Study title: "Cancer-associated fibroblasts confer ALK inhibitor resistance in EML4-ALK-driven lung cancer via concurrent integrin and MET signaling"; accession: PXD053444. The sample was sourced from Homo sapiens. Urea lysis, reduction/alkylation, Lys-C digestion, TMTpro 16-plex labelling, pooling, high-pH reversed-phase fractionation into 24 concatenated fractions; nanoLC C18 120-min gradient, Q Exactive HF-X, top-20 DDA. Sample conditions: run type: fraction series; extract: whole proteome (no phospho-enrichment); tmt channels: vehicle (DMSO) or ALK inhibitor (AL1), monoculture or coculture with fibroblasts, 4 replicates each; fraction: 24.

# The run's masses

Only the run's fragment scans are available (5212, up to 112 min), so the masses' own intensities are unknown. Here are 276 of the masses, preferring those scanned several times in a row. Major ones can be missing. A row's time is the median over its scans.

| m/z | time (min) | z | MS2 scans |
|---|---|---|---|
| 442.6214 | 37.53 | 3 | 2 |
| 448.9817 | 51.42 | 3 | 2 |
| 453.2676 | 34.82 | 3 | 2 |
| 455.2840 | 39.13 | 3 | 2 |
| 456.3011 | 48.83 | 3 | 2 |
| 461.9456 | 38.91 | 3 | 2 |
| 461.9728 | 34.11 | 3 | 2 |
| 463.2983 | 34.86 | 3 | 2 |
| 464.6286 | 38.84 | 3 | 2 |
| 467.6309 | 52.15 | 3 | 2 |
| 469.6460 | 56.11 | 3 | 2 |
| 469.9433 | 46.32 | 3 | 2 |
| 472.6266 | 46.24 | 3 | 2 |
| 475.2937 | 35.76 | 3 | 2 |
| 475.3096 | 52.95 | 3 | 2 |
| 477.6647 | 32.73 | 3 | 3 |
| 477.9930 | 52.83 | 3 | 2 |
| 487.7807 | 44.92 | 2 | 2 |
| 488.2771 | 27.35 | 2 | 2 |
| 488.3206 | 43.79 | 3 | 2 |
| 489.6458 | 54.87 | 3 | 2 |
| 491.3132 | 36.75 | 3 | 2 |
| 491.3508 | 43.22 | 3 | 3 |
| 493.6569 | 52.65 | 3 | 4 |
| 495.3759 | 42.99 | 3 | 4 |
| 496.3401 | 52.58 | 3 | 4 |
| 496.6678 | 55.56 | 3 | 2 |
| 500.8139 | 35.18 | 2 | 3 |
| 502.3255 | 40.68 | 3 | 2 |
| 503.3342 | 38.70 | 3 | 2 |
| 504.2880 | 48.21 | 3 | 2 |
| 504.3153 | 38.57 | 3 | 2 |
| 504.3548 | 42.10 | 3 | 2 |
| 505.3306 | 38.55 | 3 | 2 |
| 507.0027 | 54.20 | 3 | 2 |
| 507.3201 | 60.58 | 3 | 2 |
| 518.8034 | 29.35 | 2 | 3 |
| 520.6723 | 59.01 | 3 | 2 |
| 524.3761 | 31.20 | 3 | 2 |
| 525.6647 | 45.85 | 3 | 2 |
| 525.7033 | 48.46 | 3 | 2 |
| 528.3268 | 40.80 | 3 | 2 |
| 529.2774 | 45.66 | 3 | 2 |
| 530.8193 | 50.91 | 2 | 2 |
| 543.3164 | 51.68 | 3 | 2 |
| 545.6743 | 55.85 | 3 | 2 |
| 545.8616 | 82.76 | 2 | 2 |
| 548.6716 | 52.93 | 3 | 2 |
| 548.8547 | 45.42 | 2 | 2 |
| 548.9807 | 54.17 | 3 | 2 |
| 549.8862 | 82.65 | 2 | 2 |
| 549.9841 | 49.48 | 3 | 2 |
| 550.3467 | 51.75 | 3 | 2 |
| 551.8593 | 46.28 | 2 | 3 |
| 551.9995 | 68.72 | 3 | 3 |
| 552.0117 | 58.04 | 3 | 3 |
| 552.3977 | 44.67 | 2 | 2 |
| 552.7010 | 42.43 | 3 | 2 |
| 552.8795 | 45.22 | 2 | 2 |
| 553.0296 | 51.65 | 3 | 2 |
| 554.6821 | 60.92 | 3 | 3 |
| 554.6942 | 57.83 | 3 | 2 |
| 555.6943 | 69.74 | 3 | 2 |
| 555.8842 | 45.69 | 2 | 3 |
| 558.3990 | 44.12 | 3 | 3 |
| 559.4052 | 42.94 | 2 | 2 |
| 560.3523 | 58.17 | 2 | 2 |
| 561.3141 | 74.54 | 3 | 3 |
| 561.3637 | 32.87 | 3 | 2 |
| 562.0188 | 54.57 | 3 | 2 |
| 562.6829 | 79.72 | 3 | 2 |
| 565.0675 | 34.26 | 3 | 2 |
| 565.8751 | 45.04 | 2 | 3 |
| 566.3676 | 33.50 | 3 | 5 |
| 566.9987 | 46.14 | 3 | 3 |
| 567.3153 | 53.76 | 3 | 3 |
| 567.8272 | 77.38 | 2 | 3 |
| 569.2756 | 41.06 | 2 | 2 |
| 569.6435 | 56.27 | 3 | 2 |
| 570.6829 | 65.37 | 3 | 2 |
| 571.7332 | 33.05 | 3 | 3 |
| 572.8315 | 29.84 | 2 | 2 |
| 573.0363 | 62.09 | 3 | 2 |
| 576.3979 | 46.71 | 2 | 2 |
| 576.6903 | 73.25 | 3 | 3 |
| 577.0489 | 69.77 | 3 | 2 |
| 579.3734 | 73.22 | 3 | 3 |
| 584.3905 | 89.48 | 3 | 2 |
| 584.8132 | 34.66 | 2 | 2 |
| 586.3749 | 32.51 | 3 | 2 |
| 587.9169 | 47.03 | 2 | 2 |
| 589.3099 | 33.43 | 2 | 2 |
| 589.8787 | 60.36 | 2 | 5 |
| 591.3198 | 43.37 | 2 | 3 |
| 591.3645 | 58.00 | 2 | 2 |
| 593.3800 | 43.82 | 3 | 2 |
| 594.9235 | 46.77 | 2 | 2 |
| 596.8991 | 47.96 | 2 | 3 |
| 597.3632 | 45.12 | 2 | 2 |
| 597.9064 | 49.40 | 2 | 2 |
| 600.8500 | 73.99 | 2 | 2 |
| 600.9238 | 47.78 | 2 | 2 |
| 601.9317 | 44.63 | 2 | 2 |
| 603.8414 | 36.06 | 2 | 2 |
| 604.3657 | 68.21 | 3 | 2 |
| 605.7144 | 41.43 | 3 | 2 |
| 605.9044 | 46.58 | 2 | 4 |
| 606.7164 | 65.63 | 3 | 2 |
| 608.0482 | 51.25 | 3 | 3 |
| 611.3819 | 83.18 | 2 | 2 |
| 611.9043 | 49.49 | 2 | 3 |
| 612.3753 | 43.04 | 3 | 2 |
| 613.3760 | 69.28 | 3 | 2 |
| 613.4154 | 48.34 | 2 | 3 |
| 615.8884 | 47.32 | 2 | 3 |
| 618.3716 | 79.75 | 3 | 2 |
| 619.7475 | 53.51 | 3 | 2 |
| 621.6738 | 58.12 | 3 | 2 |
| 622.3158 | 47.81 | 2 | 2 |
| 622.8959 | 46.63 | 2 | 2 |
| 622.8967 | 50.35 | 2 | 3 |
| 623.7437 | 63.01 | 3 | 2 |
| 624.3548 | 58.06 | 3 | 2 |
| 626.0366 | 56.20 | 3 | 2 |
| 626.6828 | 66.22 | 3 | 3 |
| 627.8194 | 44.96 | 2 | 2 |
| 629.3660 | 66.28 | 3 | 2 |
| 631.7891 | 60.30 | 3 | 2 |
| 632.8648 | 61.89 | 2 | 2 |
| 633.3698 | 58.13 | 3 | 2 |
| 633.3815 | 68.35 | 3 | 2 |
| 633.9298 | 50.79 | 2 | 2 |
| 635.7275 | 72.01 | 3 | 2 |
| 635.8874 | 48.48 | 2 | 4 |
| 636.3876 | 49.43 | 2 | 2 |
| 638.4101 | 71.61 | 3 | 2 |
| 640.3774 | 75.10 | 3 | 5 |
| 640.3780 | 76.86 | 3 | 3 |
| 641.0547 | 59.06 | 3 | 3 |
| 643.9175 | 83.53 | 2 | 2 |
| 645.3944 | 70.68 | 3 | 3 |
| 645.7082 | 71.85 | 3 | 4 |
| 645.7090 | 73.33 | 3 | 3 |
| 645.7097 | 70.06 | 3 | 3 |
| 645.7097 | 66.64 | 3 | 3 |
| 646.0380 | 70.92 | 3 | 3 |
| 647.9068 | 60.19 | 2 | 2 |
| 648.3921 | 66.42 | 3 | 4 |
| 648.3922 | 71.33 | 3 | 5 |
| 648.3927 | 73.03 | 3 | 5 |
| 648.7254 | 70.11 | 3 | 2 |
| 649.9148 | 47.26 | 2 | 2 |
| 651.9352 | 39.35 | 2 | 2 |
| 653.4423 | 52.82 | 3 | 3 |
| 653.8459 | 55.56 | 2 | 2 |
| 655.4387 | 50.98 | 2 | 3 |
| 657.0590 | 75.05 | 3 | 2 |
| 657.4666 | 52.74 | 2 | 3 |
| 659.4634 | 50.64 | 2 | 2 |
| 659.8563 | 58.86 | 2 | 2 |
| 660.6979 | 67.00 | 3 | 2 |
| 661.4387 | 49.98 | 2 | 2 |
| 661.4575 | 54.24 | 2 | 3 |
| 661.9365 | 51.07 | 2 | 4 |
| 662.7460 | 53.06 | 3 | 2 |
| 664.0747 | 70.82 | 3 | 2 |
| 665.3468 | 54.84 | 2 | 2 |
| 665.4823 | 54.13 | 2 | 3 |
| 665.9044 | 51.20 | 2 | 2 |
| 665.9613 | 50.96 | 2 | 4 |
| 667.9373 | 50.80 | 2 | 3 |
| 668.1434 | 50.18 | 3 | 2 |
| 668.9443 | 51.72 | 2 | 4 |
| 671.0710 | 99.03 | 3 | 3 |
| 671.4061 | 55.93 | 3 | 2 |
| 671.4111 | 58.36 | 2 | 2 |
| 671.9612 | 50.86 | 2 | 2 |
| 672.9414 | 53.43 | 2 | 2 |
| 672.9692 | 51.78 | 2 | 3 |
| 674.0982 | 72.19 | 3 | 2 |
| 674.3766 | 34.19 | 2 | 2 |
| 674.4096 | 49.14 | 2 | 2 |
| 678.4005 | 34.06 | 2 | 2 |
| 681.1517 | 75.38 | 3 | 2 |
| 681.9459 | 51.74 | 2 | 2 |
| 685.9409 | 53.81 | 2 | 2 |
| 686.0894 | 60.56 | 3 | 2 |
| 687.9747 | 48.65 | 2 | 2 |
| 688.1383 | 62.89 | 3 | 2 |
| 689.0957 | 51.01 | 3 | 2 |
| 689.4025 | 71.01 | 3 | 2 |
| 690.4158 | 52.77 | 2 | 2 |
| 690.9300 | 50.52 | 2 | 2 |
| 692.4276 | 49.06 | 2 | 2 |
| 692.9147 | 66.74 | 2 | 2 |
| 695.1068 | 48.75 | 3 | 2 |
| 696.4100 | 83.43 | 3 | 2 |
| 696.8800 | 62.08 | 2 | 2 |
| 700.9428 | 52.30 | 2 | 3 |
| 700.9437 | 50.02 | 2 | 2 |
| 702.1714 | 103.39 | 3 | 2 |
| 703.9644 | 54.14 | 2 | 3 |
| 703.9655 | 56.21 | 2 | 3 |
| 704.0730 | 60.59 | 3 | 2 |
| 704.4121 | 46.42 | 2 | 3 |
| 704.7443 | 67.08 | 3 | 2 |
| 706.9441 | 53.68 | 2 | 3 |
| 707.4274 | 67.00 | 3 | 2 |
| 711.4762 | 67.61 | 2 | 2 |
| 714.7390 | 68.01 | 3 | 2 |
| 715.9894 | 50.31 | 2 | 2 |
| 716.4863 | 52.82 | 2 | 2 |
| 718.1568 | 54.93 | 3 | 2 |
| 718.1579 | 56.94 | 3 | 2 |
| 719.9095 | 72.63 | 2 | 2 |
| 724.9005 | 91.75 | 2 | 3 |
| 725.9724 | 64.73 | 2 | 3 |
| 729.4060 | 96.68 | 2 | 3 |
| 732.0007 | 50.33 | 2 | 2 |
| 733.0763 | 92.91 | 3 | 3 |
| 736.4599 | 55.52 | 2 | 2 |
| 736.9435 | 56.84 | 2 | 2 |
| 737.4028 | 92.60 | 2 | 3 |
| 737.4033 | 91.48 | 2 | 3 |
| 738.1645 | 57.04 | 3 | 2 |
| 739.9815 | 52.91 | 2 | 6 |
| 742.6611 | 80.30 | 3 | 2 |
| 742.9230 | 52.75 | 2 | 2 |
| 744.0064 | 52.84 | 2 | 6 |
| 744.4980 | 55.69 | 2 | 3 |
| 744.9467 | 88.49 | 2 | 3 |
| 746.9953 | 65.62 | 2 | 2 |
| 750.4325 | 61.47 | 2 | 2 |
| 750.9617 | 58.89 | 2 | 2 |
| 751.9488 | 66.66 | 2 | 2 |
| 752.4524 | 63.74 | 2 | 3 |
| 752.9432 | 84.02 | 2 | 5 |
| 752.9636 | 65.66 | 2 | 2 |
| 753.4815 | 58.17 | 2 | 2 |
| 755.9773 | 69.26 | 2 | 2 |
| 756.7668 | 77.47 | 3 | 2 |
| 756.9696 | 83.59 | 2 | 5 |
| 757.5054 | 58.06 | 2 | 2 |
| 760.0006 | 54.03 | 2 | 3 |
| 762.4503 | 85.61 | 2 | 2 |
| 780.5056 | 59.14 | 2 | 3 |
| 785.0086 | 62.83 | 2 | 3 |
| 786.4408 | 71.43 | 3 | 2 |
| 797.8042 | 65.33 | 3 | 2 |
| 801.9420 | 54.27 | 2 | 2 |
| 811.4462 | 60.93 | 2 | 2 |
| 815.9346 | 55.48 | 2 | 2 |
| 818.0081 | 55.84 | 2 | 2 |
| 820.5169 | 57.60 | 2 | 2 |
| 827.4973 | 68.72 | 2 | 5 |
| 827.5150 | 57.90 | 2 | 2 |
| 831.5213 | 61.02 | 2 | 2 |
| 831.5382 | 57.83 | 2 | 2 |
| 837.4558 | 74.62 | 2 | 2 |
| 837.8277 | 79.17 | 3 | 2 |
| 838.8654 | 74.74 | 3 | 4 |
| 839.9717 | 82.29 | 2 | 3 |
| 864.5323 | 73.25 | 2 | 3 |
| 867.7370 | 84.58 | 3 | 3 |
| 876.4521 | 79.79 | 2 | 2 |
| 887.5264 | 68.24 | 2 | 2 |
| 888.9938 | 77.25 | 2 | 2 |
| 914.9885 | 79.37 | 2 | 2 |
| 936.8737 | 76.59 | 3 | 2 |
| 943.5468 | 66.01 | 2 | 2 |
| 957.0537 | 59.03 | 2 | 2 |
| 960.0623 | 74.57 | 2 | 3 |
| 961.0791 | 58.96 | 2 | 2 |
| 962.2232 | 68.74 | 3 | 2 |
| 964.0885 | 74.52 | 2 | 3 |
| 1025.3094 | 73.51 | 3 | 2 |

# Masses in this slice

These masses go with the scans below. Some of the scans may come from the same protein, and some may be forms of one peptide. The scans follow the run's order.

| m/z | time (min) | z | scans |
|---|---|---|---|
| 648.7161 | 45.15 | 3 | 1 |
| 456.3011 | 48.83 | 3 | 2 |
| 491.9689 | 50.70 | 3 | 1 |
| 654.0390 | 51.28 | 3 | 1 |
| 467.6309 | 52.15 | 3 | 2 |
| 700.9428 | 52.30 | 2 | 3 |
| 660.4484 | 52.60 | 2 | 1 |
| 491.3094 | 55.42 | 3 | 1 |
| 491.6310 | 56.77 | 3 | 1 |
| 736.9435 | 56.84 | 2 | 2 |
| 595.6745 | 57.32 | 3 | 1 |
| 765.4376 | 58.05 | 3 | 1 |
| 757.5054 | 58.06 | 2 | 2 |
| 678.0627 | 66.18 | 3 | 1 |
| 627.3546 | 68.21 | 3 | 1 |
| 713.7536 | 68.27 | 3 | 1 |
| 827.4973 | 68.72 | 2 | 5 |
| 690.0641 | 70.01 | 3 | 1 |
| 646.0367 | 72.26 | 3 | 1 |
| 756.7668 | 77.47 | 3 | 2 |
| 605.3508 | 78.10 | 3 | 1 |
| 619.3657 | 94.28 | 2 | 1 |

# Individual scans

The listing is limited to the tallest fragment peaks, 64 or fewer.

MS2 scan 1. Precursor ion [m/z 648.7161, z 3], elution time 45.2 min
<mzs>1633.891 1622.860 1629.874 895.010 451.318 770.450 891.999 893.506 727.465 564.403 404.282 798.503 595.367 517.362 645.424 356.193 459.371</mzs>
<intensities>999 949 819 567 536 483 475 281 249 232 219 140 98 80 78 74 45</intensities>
Call: (+304.21)-VLQRNC(+57.02)AAYLK(+304.21) (more likely than not); alternatively (+304.21)-VIQRNC(+57.02)AAYLK(+304.21) (less likely)
Mass alone cannot separate the I and L versions.
Annotated peaks (best match): b1 = 404.282, y1 = 451.318, b2 = 517.362, y2 = 564.403, b3 = 645.424, y3 = 727.465, y4 = 798.503

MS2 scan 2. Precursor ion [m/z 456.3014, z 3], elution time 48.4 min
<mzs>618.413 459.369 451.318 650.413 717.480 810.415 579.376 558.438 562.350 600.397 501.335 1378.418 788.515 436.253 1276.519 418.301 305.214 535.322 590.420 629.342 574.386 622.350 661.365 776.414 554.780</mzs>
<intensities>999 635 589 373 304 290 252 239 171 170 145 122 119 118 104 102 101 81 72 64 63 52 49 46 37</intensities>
Call: (+304.21)-LTVVAQK(+304.21) (almost certain)
Annotated peaks: whole tag = 305.214, b1 = 418.301, y1 = 451.318, b2-H2O = 501.335, y2-NH3 = 562.350, y2 = 579.376, a3 = 590.420, b3-H2O = 600.397, b3 = 618.413, y3 = 650.413, b4 = 717.480, b5 = 788.515

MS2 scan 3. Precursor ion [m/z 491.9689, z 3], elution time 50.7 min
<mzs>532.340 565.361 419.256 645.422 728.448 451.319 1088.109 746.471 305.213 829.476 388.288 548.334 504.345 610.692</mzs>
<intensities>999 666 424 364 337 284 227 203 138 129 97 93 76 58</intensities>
Call: (+304.21)-NILTYNK(+304.21) (almost certain)
Annotated peaks: whole tag = 305.213, b1 = 419.256, y1 = 451.319, a2 = 504.345, b2 = 532.340, y2-NH3 = 548.334, y2 = 565.361, b3 = 645.422, b4 = 746.471, y4 = 829.476

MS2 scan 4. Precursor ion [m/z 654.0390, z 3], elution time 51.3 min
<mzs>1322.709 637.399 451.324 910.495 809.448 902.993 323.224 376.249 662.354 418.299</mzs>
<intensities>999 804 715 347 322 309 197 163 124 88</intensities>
Call: (+304.21)-IRMTSGVTGDWK(+304.21) at M+1 (highly likely)
Annotated peaks: b1 = 418.299, y1 = 451.324, y2 = 637.399, y4 = 809.448, y5 = 910.495, b10 = 1322.709

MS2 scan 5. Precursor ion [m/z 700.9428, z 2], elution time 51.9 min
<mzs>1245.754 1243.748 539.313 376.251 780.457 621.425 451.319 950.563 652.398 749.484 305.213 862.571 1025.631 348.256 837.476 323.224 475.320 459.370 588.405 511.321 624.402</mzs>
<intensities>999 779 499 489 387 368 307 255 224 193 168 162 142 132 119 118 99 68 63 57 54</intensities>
Call: (+304.21)-AYIQGLK(+304.21) (almost certain)
Annotated peaks: whole tag = 305.213, a1 = 348.256, b1 = 376.251, y1 = 451.319, a2 = 511.321, b2 = 539.313, y3 = 621.425, a3 = 624.402, b3 = 652.398, y4 = 749.484, b4 = 780.457, b5 = 837.476, y5 = 862.571, b6 = 950.563, y6 = 1025.631

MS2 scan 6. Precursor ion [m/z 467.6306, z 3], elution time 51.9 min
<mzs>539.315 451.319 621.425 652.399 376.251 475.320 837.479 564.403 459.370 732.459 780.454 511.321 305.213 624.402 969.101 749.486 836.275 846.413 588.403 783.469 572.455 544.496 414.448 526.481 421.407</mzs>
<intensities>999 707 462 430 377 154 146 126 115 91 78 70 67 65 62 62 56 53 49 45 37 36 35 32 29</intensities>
The same neutral mass as scan 5, at another charge and at about the same time. Shared peaks include that scan's b1, b2, b3, b4, b5, y1, y3 and y4.
Call: (+304.21)-AYIQGLK(+304.21) (highly likely)
Annotated peaks: whole tag = 305.213, b1 = 376.251, y1 = 451.319, a2 = 511.321, b2 = 539.315, y2 = 564.403, y3 = 621.425, a3 = 624.402, b3 = 652.399, y4-NH3 = 732.459, y4 = 749.486, b4 = 780.454, b5 = 837.479

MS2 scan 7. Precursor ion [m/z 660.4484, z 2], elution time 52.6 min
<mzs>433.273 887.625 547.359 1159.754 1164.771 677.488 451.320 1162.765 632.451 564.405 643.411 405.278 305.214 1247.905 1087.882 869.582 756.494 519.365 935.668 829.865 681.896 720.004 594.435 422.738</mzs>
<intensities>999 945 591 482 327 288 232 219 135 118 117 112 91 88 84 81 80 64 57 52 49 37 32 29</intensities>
Call: (+304.21)-AGIPIIK(+304.21) (more likely than not); alternatively (+304.21)-AGPIIIK(+304.21) (less likely)
Two adjacent residues could be the other way round.
Annotated peaks (best match): whole tag = 305.214, a2 = 405.278, b2 = 433.273, y1 = 451.320, y2 = 564.405, b4 = 643.411, y3 = 677.488, b5 = 756.494, b6 = 869.582, y5 = 887.625

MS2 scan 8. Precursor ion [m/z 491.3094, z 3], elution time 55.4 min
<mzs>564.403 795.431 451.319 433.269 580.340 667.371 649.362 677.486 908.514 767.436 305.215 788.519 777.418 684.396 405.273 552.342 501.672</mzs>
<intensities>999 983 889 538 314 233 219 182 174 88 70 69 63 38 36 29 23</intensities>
Call: (+304.21)-QFSQILK(+304.21) (almost certain)
Annotated peaks: whole tag = 305.215, a1 = 405.273, b1 = 433.269, y1 = 451.319, a2 = 552.342, y2 = 564.403, b2 = 580.340, b3-H2O = 649.362, b3 = 667.371, y3 = 677.486, a4 = 767.436, b4-H2O = 777.418, y4-NH3 = 788.519, b4 = 795.431, b5 = 908.514

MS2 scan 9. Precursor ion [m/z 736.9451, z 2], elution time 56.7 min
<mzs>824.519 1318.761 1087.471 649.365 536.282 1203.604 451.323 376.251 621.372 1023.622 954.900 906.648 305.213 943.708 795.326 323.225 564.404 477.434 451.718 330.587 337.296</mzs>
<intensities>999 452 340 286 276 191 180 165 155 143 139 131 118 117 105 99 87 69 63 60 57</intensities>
Call: (+304.21)-AC(+57.02)IPYLK(+304.21) (almost certain)
Annotated peaks: whole tag = 305.213, b1 = 376.251, y1 = 451.323, b2 = 536.282, y2 = 564.404, a3 = 621.372, b3 = 649.365, y4 = 824.519

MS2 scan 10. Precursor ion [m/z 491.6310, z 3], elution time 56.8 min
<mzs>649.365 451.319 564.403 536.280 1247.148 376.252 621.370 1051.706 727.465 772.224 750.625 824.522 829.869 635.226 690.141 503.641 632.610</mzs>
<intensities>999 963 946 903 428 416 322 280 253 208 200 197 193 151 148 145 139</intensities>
Same neutral mass as scan 9, in a different charge state and at about the same time. The peaks in common include that scan's b1, b2, b3, y1, y2 and y4.
Call: (+304.21)-AC(+57.02)IPYLK(+304.21) (almost certain)
Annotated peaks: b1 = 376.252, y1 = 451.319, b2 = 536.280, y2 = 564.403, a3 = 621.370, b3 = 649.365, y3 = 727.465, y4 = 824.522

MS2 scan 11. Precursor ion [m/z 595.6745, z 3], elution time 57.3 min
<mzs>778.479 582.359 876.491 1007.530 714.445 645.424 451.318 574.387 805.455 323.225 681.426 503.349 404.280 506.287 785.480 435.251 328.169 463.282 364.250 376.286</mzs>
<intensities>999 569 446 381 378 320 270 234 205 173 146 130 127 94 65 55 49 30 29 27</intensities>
Call: (+304.21)-VVAAC(+57.02)AMPVMK(+304.21) (almost certain)
Annotated peaks: int(MPV) = 328.169, a1 = 376.286, b1 = 404.280, y1 = 451.318, b2 = 503.349, b3 = 574.387, y2 = 582.359, b4 = 645.424, y3 = 681.426, y4 = 778.479, b5 = 805.455, b6 = 876.491, b7 = 1007.530

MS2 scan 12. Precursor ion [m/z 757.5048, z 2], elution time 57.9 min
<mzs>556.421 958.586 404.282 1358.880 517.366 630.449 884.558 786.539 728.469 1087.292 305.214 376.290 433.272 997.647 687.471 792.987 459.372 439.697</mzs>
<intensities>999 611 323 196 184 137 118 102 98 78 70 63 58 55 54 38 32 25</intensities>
Call: (+304.21)-VLILGRRLNR (more likely than not)
Annotated peaks: whole tag = 305.214, a1 = 376.290, b1 = 404.282, b2 = 517.366, b3 = 630.449, y7 = 884.558, y8 = 997.647

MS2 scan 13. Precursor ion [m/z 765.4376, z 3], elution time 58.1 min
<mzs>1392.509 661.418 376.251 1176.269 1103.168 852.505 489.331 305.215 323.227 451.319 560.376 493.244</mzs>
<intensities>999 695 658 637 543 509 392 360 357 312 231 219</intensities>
Call: (+304.21)-AIATPVQGVWDMRNK(+304.21) (highly likely)
Annotated peaks: whole tag = 305.215, b1 = 376.251, y1 = 451.319, b2 = 489.331, b3 = 560.376, b4 = 661.418, y4 = 852.505

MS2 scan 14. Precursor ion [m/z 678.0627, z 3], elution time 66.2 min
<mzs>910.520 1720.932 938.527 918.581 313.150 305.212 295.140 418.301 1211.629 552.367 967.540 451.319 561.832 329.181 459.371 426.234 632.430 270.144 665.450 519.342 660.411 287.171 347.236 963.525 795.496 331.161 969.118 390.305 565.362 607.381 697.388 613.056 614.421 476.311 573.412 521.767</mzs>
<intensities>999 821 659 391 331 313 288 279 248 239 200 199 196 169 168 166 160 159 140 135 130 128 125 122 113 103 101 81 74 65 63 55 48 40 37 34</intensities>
Call: (+304.21)-LTIYDWDRLTK(+304.21) (almost certain)
Annotated peaks: whole tag = 305.212, a1 = 390.305, b1 = 418.301, y1 = 451.319, b2 = 519.342, y2 = 552.367, y6^2+ = 561.832, b3-H2O = 614.421, b3 = 632.430, y3 = 665.450, b4 = 795.496, b5 = 910.520, b7 = 1211.629

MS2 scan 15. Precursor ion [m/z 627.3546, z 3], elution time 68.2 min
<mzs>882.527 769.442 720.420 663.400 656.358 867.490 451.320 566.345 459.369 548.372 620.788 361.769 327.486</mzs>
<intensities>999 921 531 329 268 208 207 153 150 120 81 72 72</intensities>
Call: (+304.21)-TSYIIMFGPDK(+304.21) (almost certain)
Annotated peaks: y1 = 451.320, y2 = 566.345, b3 = 656.358, y3 = 663.400, y4 = 720.420, b4 = 769.442, y5 = 867.490, b5 = 882.527

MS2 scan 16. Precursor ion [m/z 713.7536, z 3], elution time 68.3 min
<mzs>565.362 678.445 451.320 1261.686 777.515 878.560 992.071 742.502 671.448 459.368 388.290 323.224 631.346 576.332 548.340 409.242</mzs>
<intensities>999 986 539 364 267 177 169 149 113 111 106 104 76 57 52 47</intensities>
Call: (+304.21)-GRLVEC(+57.02)LETVLNK(+304.21) (highly likely)
Annotated peaks: y1 = 451.320, y2-NH3 = 548.340, y2 = 565.362, b8^2+ = 631.346, y3 = 678.445, y4 = 777.515, y5 = 878.560, b8 = 1261.686

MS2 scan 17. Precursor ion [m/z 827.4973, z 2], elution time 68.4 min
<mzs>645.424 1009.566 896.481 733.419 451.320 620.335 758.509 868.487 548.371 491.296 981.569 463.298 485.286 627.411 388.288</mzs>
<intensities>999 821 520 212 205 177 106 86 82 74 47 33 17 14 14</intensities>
Call: (+304.21)-WELYIPPK(+304.21) (almost certain)
Annotated peaks: y1 = 451.320, a1 = 463.298, b1 = 491.296, y2 = 548.371, b2 = 620.335, y3-H2O = 627.411, y3 = 645.424, b3 = 733.419, y4 = 758.509, a4 = 868.487, b4 = 896.481, a5 = 981.569, b5 = 1009.566

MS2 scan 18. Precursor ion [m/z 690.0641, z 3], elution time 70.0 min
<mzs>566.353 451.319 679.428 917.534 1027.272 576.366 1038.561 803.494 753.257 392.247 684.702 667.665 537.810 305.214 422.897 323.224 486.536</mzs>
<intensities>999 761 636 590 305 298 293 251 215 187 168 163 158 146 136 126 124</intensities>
Call: (+304.21)-SLANLNLNNMLDK(+304.21) (almost certain)
Annotated peaks: whole tag = 305.214, b1 = 392.247, y1 = 451.319, y2 = 566.353, b3 = 576.366, y3 = 679.428, b5 = 803.494, b6 = 917.534, y6 = 1038.561

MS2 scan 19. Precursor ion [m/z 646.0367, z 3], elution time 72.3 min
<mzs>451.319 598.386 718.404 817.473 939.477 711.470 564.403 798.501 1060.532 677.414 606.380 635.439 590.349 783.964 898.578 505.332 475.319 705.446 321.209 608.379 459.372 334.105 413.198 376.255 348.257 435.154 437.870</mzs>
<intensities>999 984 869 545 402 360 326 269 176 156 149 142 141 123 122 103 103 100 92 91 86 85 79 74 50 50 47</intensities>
Call: (+304.21)-AVDQVC(+57.02)TFLFK(+304.21) (almost certain)
Annotated peaks: a1 = 348.257, b1 = 376.255, y1 = 451.319, b2 = 475.319, b3 = 590.349, y2 = 598.386, y3 = 711.470, b4 = 718.404, b5 = 817.473, b7-H2O = 1060.532

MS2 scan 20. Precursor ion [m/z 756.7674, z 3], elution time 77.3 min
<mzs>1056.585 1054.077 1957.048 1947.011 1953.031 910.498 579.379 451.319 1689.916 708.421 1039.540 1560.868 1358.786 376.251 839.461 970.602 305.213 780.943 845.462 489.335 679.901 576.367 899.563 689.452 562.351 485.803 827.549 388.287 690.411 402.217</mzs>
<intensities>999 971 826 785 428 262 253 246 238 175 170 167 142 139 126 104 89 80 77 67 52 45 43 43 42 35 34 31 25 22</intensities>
Call: (+304.21)-ALSLARALEEAMEQK(+304.21) (almost certain)
Annotated peaks: whole tag = 305.213, b1 = 376.251, y1 = 451.319, b7-NH3^2+ = 485.803, b2 = 489.335, y2-NH3 = 562.351, b3 = 576.367, y2 = 579.379, b10^2+ = 679.901, b4 = 689.452, y3-H2O = 690.411, y3 = 708.421, b12^2+ = 780.943, y4 = 839.461, b13^2+ = 845.462, b6-NH3 = 899.563, y5 = 910.498, b7-NH3 = 970.602, y6 = 1039.540, b10 = 1358.786, b12 = 1560.868, b13 = 1689.916

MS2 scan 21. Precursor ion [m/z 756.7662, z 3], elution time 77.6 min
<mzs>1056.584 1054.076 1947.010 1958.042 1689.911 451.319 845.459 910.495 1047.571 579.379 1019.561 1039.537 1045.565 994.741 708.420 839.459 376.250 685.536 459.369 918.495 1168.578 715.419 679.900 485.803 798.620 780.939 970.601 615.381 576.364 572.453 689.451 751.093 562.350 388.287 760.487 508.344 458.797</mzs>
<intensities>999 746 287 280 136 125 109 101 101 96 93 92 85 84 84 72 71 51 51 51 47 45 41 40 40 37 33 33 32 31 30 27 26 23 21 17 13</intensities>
The same precursor as scan 20 and at about the same time. Shared peaks include that scan's b13, b13^2+, y1, y2, y3, y4, y5 and y6.
Call: (+304.21)-ALSLARALEEAMEQK(+304.21) (almost certain)
Annotated peaks: b1 = 376.250, y1 = 451.319, b6^2+ = 458.797, b7-NH3^2+ = 485.803, y2-NH3 = 562.350, b3 = 576.364, y2 = 579.379, b9^2+ = 615.381, b10^2+ = 679.900, b4 = 689.451, y3 = 708.420, b11^2+ = 715.419, parent-NH3^3+ = 751.093, b5 = 760.487, b12^2+ = 780.939, y4 = 839.459, b13^2+ = 845.459, y5 = 910.495, b7-NH3 = 970.601, y6 = 1039.537, y7 = 1168.578, b13 = 1689.911

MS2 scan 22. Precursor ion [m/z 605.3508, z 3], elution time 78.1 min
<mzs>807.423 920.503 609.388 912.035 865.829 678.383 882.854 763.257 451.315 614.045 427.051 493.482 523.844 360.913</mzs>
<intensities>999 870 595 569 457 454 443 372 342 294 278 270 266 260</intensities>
Call: (+304.21)-ELMELVWGTK(+304.21) (almost certain)
Annotated peaks: y1 = 451.315, y3 = 609.388, b3 = 678.383, b4 = 807.423, b5 = 920.503

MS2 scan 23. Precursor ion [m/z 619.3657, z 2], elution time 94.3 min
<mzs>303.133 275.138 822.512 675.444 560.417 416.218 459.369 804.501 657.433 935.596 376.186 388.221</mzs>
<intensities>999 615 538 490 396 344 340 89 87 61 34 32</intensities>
Call: no reliable match

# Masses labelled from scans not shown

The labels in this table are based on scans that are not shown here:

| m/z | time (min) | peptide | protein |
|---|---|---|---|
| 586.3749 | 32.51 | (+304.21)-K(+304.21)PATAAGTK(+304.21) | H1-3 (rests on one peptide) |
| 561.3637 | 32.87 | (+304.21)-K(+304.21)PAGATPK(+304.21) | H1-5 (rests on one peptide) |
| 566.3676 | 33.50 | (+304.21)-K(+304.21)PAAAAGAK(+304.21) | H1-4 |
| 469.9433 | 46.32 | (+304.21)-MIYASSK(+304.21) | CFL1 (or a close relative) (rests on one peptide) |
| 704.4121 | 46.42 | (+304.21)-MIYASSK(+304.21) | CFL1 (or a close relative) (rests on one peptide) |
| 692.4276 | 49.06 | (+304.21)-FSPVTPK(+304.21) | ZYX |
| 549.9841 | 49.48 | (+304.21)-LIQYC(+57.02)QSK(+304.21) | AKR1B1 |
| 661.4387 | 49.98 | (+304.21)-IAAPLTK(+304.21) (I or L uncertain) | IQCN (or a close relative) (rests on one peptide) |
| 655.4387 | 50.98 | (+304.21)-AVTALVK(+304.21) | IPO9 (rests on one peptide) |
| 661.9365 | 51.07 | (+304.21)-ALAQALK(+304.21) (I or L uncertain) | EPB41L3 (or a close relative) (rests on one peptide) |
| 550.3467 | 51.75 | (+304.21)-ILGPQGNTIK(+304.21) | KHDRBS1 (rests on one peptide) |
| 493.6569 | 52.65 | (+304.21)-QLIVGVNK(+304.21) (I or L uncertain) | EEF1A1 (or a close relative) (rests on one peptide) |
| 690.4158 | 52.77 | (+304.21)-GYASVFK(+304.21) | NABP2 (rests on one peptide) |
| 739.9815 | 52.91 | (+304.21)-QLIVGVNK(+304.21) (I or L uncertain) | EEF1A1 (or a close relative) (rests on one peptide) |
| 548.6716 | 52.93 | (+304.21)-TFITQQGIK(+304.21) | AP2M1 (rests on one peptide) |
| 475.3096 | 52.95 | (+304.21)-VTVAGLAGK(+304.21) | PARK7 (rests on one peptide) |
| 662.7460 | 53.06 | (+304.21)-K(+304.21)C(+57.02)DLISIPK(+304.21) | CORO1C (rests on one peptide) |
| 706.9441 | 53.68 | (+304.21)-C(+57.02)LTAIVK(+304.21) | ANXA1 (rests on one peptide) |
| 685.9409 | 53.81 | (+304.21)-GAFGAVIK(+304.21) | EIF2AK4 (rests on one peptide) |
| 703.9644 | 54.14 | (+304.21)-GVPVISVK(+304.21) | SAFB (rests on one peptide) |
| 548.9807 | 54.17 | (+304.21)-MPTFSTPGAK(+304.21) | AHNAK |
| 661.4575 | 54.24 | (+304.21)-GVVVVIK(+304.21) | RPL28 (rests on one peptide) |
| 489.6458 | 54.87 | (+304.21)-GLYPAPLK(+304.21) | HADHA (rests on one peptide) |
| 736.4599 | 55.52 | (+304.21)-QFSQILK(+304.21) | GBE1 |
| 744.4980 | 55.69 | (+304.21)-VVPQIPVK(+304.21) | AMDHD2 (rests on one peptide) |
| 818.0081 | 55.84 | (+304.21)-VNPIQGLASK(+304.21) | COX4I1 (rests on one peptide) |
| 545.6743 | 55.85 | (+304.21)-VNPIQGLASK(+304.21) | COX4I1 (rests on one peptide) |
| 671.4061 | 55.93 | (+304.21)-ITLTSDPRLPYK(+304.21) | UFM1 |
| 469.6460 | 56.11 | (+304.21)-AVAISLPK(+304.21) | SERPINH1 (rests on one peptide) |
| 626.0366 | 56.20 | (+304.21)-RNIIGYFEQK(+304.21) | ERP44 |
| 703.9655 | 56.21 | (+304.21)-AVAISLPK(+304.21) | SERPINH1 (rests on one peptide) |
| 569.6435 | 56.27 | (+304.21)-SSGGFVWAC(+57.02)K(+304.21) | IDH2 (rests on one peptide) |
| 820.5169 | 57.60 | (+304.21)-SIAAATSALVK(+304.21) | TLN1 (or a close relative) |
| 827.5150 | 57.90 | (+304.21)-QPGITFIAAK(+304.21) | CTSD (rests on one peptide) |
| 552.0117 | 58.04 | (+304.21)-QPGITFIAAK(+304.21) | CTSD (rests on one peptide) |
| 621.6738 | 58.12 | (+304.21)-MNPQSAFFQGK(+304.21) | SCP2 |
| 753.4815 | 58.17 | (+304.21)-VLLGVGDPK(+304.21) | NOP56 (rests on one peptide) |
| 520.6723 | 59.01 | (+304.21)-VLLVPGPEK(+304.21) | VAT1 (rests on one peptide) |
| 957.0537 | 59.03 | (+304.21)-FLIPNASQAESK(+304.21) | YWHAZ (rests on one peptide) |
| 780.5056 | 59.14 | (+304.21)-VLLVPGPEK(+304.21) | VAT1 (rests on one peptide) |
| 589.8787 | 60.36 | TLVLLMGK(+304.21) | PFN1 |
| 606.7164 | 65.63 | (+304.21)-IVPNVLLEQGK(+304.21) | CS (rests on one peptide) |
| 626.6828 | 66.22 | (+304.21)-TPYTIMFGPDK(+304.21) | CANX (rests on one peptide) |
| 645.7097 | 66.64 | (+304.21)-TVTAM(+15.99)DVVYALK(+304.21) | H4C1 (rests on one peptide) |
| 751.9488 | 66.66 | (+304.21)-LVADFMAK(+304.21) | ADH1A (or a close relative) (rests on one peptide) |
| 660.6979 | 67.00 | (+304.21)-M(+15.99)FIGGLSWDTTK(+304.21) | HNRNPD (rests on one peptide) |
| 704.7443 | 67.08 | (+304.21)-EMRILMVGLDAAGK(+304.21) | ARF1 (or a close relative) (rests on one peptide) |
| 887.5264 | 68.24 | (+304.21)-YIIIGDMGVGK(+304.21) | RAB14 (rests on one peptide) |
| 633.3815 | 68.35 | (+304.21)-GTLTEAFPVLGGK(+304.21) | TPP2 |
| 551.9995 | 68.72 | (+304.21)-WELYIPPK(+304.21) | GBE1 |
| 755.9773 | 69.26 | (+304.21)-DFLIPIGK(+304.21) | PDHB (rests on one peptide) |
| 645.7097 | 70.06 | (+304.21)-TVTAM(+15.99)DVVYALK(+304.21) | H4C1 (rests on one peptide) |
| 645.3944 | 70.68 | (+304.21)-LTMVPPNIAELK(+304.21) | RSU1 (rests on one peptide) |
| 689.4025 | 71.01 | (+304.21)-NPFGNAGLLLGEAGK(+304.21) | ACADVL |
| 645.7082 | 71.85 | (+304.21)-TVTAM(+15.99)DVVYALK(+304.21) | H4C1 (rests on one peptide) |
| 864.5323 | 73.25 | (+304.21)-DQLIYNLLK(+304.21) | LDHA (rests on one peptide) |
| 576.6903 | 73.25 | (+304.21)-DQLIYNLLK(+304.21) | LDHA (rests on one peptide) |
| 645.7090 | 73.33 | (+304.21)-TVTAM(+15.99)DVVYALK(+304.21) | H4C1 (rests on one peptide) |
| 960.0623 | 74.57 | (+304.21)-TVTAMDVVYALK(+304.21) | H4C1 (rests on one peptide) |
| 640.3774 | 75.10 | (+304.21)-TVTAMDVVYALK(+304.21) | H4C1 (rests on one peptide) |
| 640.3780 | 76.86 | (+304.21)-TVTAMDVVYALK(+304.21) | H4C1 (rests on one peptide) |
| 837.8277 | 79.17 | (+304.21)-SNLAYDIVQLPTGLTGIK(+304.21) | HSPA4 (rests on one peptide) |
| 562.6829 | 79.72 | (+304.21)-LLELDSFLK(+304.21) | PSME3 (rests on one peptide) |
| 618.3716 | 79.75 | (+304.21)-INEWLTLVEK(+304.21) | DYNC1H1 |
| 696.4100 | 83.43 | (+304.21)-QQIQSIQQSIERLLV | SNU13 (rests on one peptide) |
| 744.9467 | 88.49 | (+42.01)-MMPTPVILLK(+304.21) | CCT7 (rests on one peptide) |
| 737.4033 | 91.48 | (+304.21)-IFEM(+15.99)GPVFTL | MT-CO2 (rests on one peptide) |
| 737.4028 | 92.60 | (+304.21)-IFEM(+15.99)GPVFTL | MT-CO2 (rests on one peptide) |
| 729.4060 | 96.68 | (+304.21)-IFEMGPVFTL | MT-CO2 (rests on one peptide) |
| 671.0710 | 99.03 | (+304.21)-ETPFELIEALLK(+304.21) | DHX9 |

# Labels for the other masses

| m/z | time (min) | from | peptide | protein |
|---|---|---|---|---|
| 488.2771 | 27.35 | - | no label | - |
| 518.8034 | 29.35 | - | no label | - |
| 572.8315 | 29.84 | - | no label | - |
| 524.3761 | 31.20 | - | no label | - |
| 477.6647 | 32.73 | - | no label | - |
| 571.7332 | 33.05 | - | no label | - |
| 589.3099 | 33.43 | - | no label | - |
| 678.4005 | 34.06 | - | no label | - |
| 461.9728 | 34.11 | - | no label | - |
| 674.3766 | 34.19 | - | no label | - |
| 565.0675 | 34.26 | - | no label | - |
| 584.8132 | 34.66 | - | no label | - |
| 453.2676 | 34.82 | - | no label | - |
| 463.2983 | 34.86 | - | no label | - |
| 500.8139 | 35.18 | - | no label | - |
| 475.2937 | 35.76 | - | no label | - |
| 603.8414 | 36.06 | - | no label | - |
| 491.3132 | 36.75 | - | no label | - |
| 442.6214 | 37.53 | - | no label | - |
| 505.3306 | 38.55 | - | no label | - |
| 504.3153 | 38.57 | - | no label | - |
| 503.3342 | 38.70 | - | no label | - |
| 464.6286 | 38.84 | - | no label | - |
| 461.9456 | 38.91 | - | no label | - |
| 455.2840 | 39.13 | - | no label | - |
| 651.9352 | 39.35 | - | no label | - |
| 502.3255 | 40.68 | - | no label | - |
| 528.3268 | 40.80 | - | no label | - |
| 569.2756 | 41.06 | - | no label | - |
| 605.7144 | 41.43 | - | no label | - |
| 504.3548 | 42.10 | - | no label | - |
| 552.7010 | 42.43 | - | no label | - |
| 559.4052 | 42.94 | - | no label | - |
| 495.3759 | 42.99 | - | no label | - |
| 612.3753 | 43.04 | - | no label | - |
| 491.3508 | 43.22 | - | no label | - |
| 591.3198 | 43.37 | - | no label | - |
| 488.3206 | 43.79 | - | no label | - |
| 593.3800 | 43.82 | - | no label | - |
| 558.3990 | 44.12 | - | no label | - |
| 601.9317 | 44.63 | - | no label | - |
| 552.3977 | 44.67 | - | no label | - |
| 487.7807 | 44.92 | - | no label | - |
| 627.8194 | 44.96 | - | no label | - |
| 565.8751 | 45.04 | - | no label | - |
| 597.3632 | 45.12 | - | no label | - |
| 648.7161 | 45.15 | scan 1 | (+304.21)-VLQRNC(+57.02)AAYLK(+304.21) (I or L uncertain) | MYH9 (or a close relative) |
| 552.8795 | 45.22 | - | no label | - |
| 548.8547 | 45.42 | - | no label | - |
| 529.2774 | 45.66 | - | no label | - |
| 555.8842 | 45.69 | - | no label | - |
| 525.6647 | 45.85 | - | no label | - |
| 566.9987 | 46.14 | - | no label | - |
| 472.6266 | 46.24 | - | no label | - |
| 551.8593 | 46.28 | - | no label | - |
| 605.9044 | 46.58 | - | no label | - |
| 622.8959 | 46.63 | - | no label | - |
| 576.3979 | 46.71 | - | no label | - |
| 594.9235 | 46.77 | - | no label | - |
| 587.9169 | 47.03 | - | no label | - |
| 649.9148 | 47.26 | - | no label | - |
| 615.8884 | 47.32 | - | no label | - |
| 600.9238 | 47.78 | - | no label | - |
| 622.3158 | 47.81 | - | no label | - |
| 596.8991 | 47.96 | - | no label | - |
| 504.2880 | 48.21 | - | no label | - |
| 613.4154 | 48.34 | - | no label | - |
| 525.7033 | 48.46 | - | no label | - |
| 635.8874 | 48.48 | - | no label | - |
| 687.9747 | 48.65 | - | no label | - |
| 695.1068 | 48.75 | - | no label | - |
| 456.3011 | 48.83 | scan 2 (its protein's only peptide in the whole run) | (+304.21)-LTVVAQK(+304.21) | GCN1 (rests on one peptide) |
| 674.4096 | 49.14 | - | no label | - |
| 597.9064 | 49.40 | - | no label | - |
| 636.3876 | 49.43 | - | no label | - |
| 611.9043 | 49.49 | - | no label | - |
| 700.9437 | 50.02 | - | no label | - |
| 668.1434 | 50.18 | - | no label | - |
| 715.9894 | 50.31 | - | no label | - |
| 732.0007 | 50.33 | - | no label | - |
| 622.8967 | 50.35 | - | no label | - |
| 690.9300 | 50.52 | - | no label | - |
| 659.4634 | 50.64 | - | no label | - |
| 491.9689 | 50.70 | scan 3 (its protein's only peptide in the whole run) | (+304.21)-NILTYNK(+304.21) | AIDA (rests on one peptide) |
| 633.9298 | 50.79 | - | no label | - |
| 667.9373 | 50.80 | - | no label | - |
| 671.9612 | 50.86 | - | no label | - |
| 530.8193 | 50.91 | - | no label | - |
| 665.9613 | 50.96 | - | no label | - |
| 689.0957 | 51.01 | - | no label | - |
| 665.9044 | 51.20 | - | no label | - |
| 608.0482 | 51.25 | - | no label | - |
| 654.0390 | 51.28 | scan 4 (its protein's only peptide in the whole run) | (+304.21)-IRMTSGVTGDWK(+304.21) at M+1 | NDUFS1 (rests on one peptide) |
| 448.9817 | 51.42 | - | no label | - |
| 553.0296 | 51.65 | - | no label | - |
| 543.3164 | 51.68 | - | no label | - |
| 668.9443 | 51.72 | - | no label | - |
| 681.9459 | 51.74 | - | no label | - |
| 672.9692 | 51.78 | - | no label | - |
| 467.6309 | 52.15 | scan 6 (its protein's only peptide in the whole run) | (+304.21)-AYIQGLK(+304.21) | RETSAT (rests on one peptide) |
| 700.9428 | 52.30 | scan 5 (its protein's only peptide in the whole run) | (+304.21)-AYIQGLK(+304.21) | RETSAT (rests on one peptide) |
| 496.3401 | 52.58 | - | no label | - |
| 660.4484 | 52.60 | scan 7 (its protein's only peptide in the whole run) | (+304.21)-AGIPIIK(+304.21) (uncertain) | SOS1, if the peptide is right (rests on one peptide) |
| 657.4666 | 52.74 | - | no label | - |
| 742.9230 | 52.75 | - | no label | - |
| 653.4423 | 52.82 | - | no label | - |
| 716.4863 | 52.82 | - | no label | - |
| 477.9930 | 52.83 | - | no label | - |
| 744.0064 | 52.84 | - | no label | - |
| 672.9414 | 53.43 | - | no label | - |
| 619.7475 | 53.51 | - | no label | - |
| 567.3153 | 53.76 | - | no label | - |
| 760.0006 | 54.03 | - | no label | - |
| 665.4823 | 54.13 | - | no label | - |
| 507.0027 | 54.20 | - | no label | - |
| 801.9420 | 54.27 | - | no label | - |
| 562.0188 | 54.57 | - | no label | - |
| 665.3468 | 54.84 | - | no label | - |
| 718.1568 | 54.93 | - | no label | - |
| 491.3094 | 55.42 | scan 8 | (+304.21)-QFSQILK(+304.21) | GBE1 |
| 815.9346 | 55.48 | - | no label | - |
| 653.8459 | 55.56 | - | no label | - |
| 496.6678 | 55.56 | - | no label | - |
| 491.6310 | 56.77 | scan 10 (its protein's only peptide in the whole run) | (+304.21)-AC(+57.02)IPYLK(+304.21) | HSDL2 (rests on one peptide) |
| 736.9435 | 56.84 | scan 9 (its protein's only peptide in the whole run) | (+304.21)-AC(+57.02)IPYLK(+304.21) | HSDL2 (rests on one peptide) |
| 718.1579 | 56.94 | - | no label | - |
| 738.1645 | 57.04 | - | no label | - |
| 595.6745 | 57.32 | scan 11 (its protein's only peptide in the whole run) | (+304.21)-VVAAC(+57.02)AMPVMK(+304.21) | NDUFS1 (rests on one peptide) |
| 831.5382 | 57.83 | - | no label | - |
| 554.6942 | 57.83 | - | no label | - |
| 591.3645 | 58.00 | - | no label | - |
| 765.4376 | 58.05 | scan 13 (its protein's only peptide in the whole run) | (+304.21)-AIATPVQGVWDMRNK(+304.21) | AGO2 (rests on one peptide) |
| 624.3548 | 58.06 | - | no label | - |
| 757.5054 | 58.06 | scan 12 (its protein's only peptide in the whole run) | (+304.21)-VLILGRRLNR (uncertain) | KLHL24, if the peptide is right (rests on one peptide) |
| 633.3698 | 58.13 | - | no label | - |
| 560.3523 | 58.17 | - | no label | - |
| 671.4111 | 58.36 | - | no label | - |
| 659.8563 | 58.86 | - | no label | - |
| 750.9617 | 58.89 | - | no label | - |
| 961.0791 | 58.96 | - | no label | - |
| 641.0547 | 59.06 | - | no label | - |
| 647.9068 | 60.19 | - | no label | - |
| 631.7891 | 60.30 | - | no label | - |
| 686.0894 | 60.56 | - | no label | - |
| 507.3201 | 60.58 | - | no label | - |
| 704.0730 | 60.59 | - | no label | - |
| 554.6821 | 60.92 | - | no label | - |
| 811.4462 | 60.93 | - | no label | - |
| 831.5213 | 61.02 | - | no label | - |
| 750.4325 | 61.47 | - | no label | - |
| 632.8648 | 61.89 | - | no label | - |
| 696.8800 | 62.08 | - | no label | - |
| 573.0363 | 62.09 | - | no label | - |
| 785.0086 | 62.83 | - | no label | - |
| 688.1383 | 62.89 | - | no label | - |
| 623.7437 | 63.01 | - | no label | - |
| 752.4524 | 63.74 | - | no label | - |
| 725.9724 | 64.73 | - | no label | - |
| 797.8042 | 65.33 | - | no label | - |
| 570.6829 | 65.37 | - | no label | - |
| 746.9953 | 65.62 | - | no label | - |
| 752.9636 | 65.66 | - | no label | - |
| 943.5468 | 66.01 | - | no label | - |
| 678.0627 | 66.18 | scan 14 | (+304.21)-LTIYDWDRLTK(+304.21) | MYOF |
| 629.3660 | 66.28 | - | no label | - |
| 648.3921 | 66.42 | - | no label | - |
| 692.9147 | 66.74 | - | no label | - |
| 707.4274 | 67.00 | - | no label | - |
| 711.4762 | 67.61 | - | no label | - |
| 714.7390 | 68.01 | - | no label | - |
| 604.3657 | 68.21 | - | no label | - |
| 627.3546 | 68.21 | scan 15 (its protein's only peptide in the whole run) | (+304.21)-TSYIIMFGPDK(+304.21) | CLGN (rests on one peptide) |
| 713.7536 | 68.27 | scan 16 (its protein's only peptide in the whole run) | (+304.21)-GRLVEC(+57.02)LETVLNK(+304.21) | AP2A1 (rests on one peptide) |
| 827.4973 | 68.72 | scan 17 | (+304.21)-WELYIPPK(+304.21) | GBE1 |
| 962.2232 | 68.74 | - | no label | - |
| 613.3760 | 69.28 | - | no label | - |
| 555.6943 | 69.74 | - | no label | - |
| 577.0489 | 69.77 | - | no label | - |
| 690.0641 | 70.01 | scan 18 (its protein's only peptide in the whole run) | (+304.21)-SLANLNLNNMLDK(+304.21) | ZFP36L2 (rests on one peptide) |
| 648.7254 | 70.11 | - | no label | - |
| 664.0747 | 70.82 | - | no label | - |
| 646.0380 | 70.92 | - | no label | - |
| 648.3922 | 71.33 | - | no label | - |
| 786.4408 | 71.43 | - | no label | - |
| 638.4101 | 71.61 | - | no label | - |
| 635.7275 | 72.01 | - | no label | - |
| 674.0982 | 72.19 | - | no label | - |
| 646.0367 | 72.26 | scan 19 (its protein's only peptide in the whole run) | (+304.21)-AVDQVC(+57.02)TFLFK(+304.21) | RNF113A (rests on one peptide) |
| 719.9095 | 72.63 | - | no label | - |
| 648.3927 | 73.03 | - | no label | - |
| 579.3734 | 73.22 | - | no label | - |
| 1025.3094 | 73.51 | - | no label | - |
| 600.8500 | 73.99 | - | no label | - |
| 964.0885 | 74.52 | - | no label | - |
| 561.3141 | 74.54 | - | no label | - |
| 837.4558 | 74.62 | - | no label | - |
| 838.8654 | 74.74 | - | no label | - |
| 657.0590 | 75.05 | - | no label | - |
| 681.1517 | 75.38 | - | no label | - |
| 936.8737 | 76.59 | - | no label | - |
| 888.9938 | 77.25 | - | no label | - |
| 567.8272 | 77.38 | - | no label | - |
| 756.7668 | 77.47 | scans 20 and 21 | (+304.21)-ALSLARALEEAMEQK(+304.21) | MYH9 |
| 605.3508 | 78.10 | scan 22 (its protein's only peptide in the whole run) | (+304.21)-ELMELVWGTK(+304.21) | MINDY3 (rests on one peptide) |
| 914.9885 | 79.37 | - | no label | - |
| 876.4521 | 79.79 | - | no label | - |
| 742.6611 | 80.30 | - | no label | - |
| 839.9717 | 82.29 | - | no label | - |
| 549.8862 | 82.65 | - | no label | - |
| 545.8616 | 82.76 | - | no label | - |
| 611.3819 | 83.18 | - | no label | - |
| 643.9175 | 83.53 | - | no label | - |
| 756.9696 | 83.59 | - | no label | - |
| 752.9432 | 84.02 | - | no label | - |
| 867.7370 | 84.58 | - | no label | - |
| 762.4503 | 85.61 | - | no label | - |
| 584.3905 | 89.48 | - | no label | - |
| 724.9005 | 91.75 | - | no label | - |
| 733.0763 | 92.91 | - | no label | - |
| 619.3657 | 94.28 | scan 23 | no label | - |
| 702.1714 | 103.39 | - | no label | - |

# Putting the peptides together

- Scans 1, 20 and 21: 2 peptides of Myosin-9 (MYH9, P35579). These scans cover residues 811-821 and 1478-1492 of its 1960 residues. 1 of the peptides could also come from a close relative.
- Scans 4 and 11: 2 peptides of NADH-ubiquinone oxidoreductase 75 kDa subunit, mitochondrial (NDUFS1, P28331). These scans cover residues 88-98 and 500-511 of its 727 residues.
- Scans 8 and 17: 2 peptides of 1,4-alpha-glucan-branching enzyme (GBE1, Q04446). These scans cover residues 51-57 and 122-129 of its 702 residues.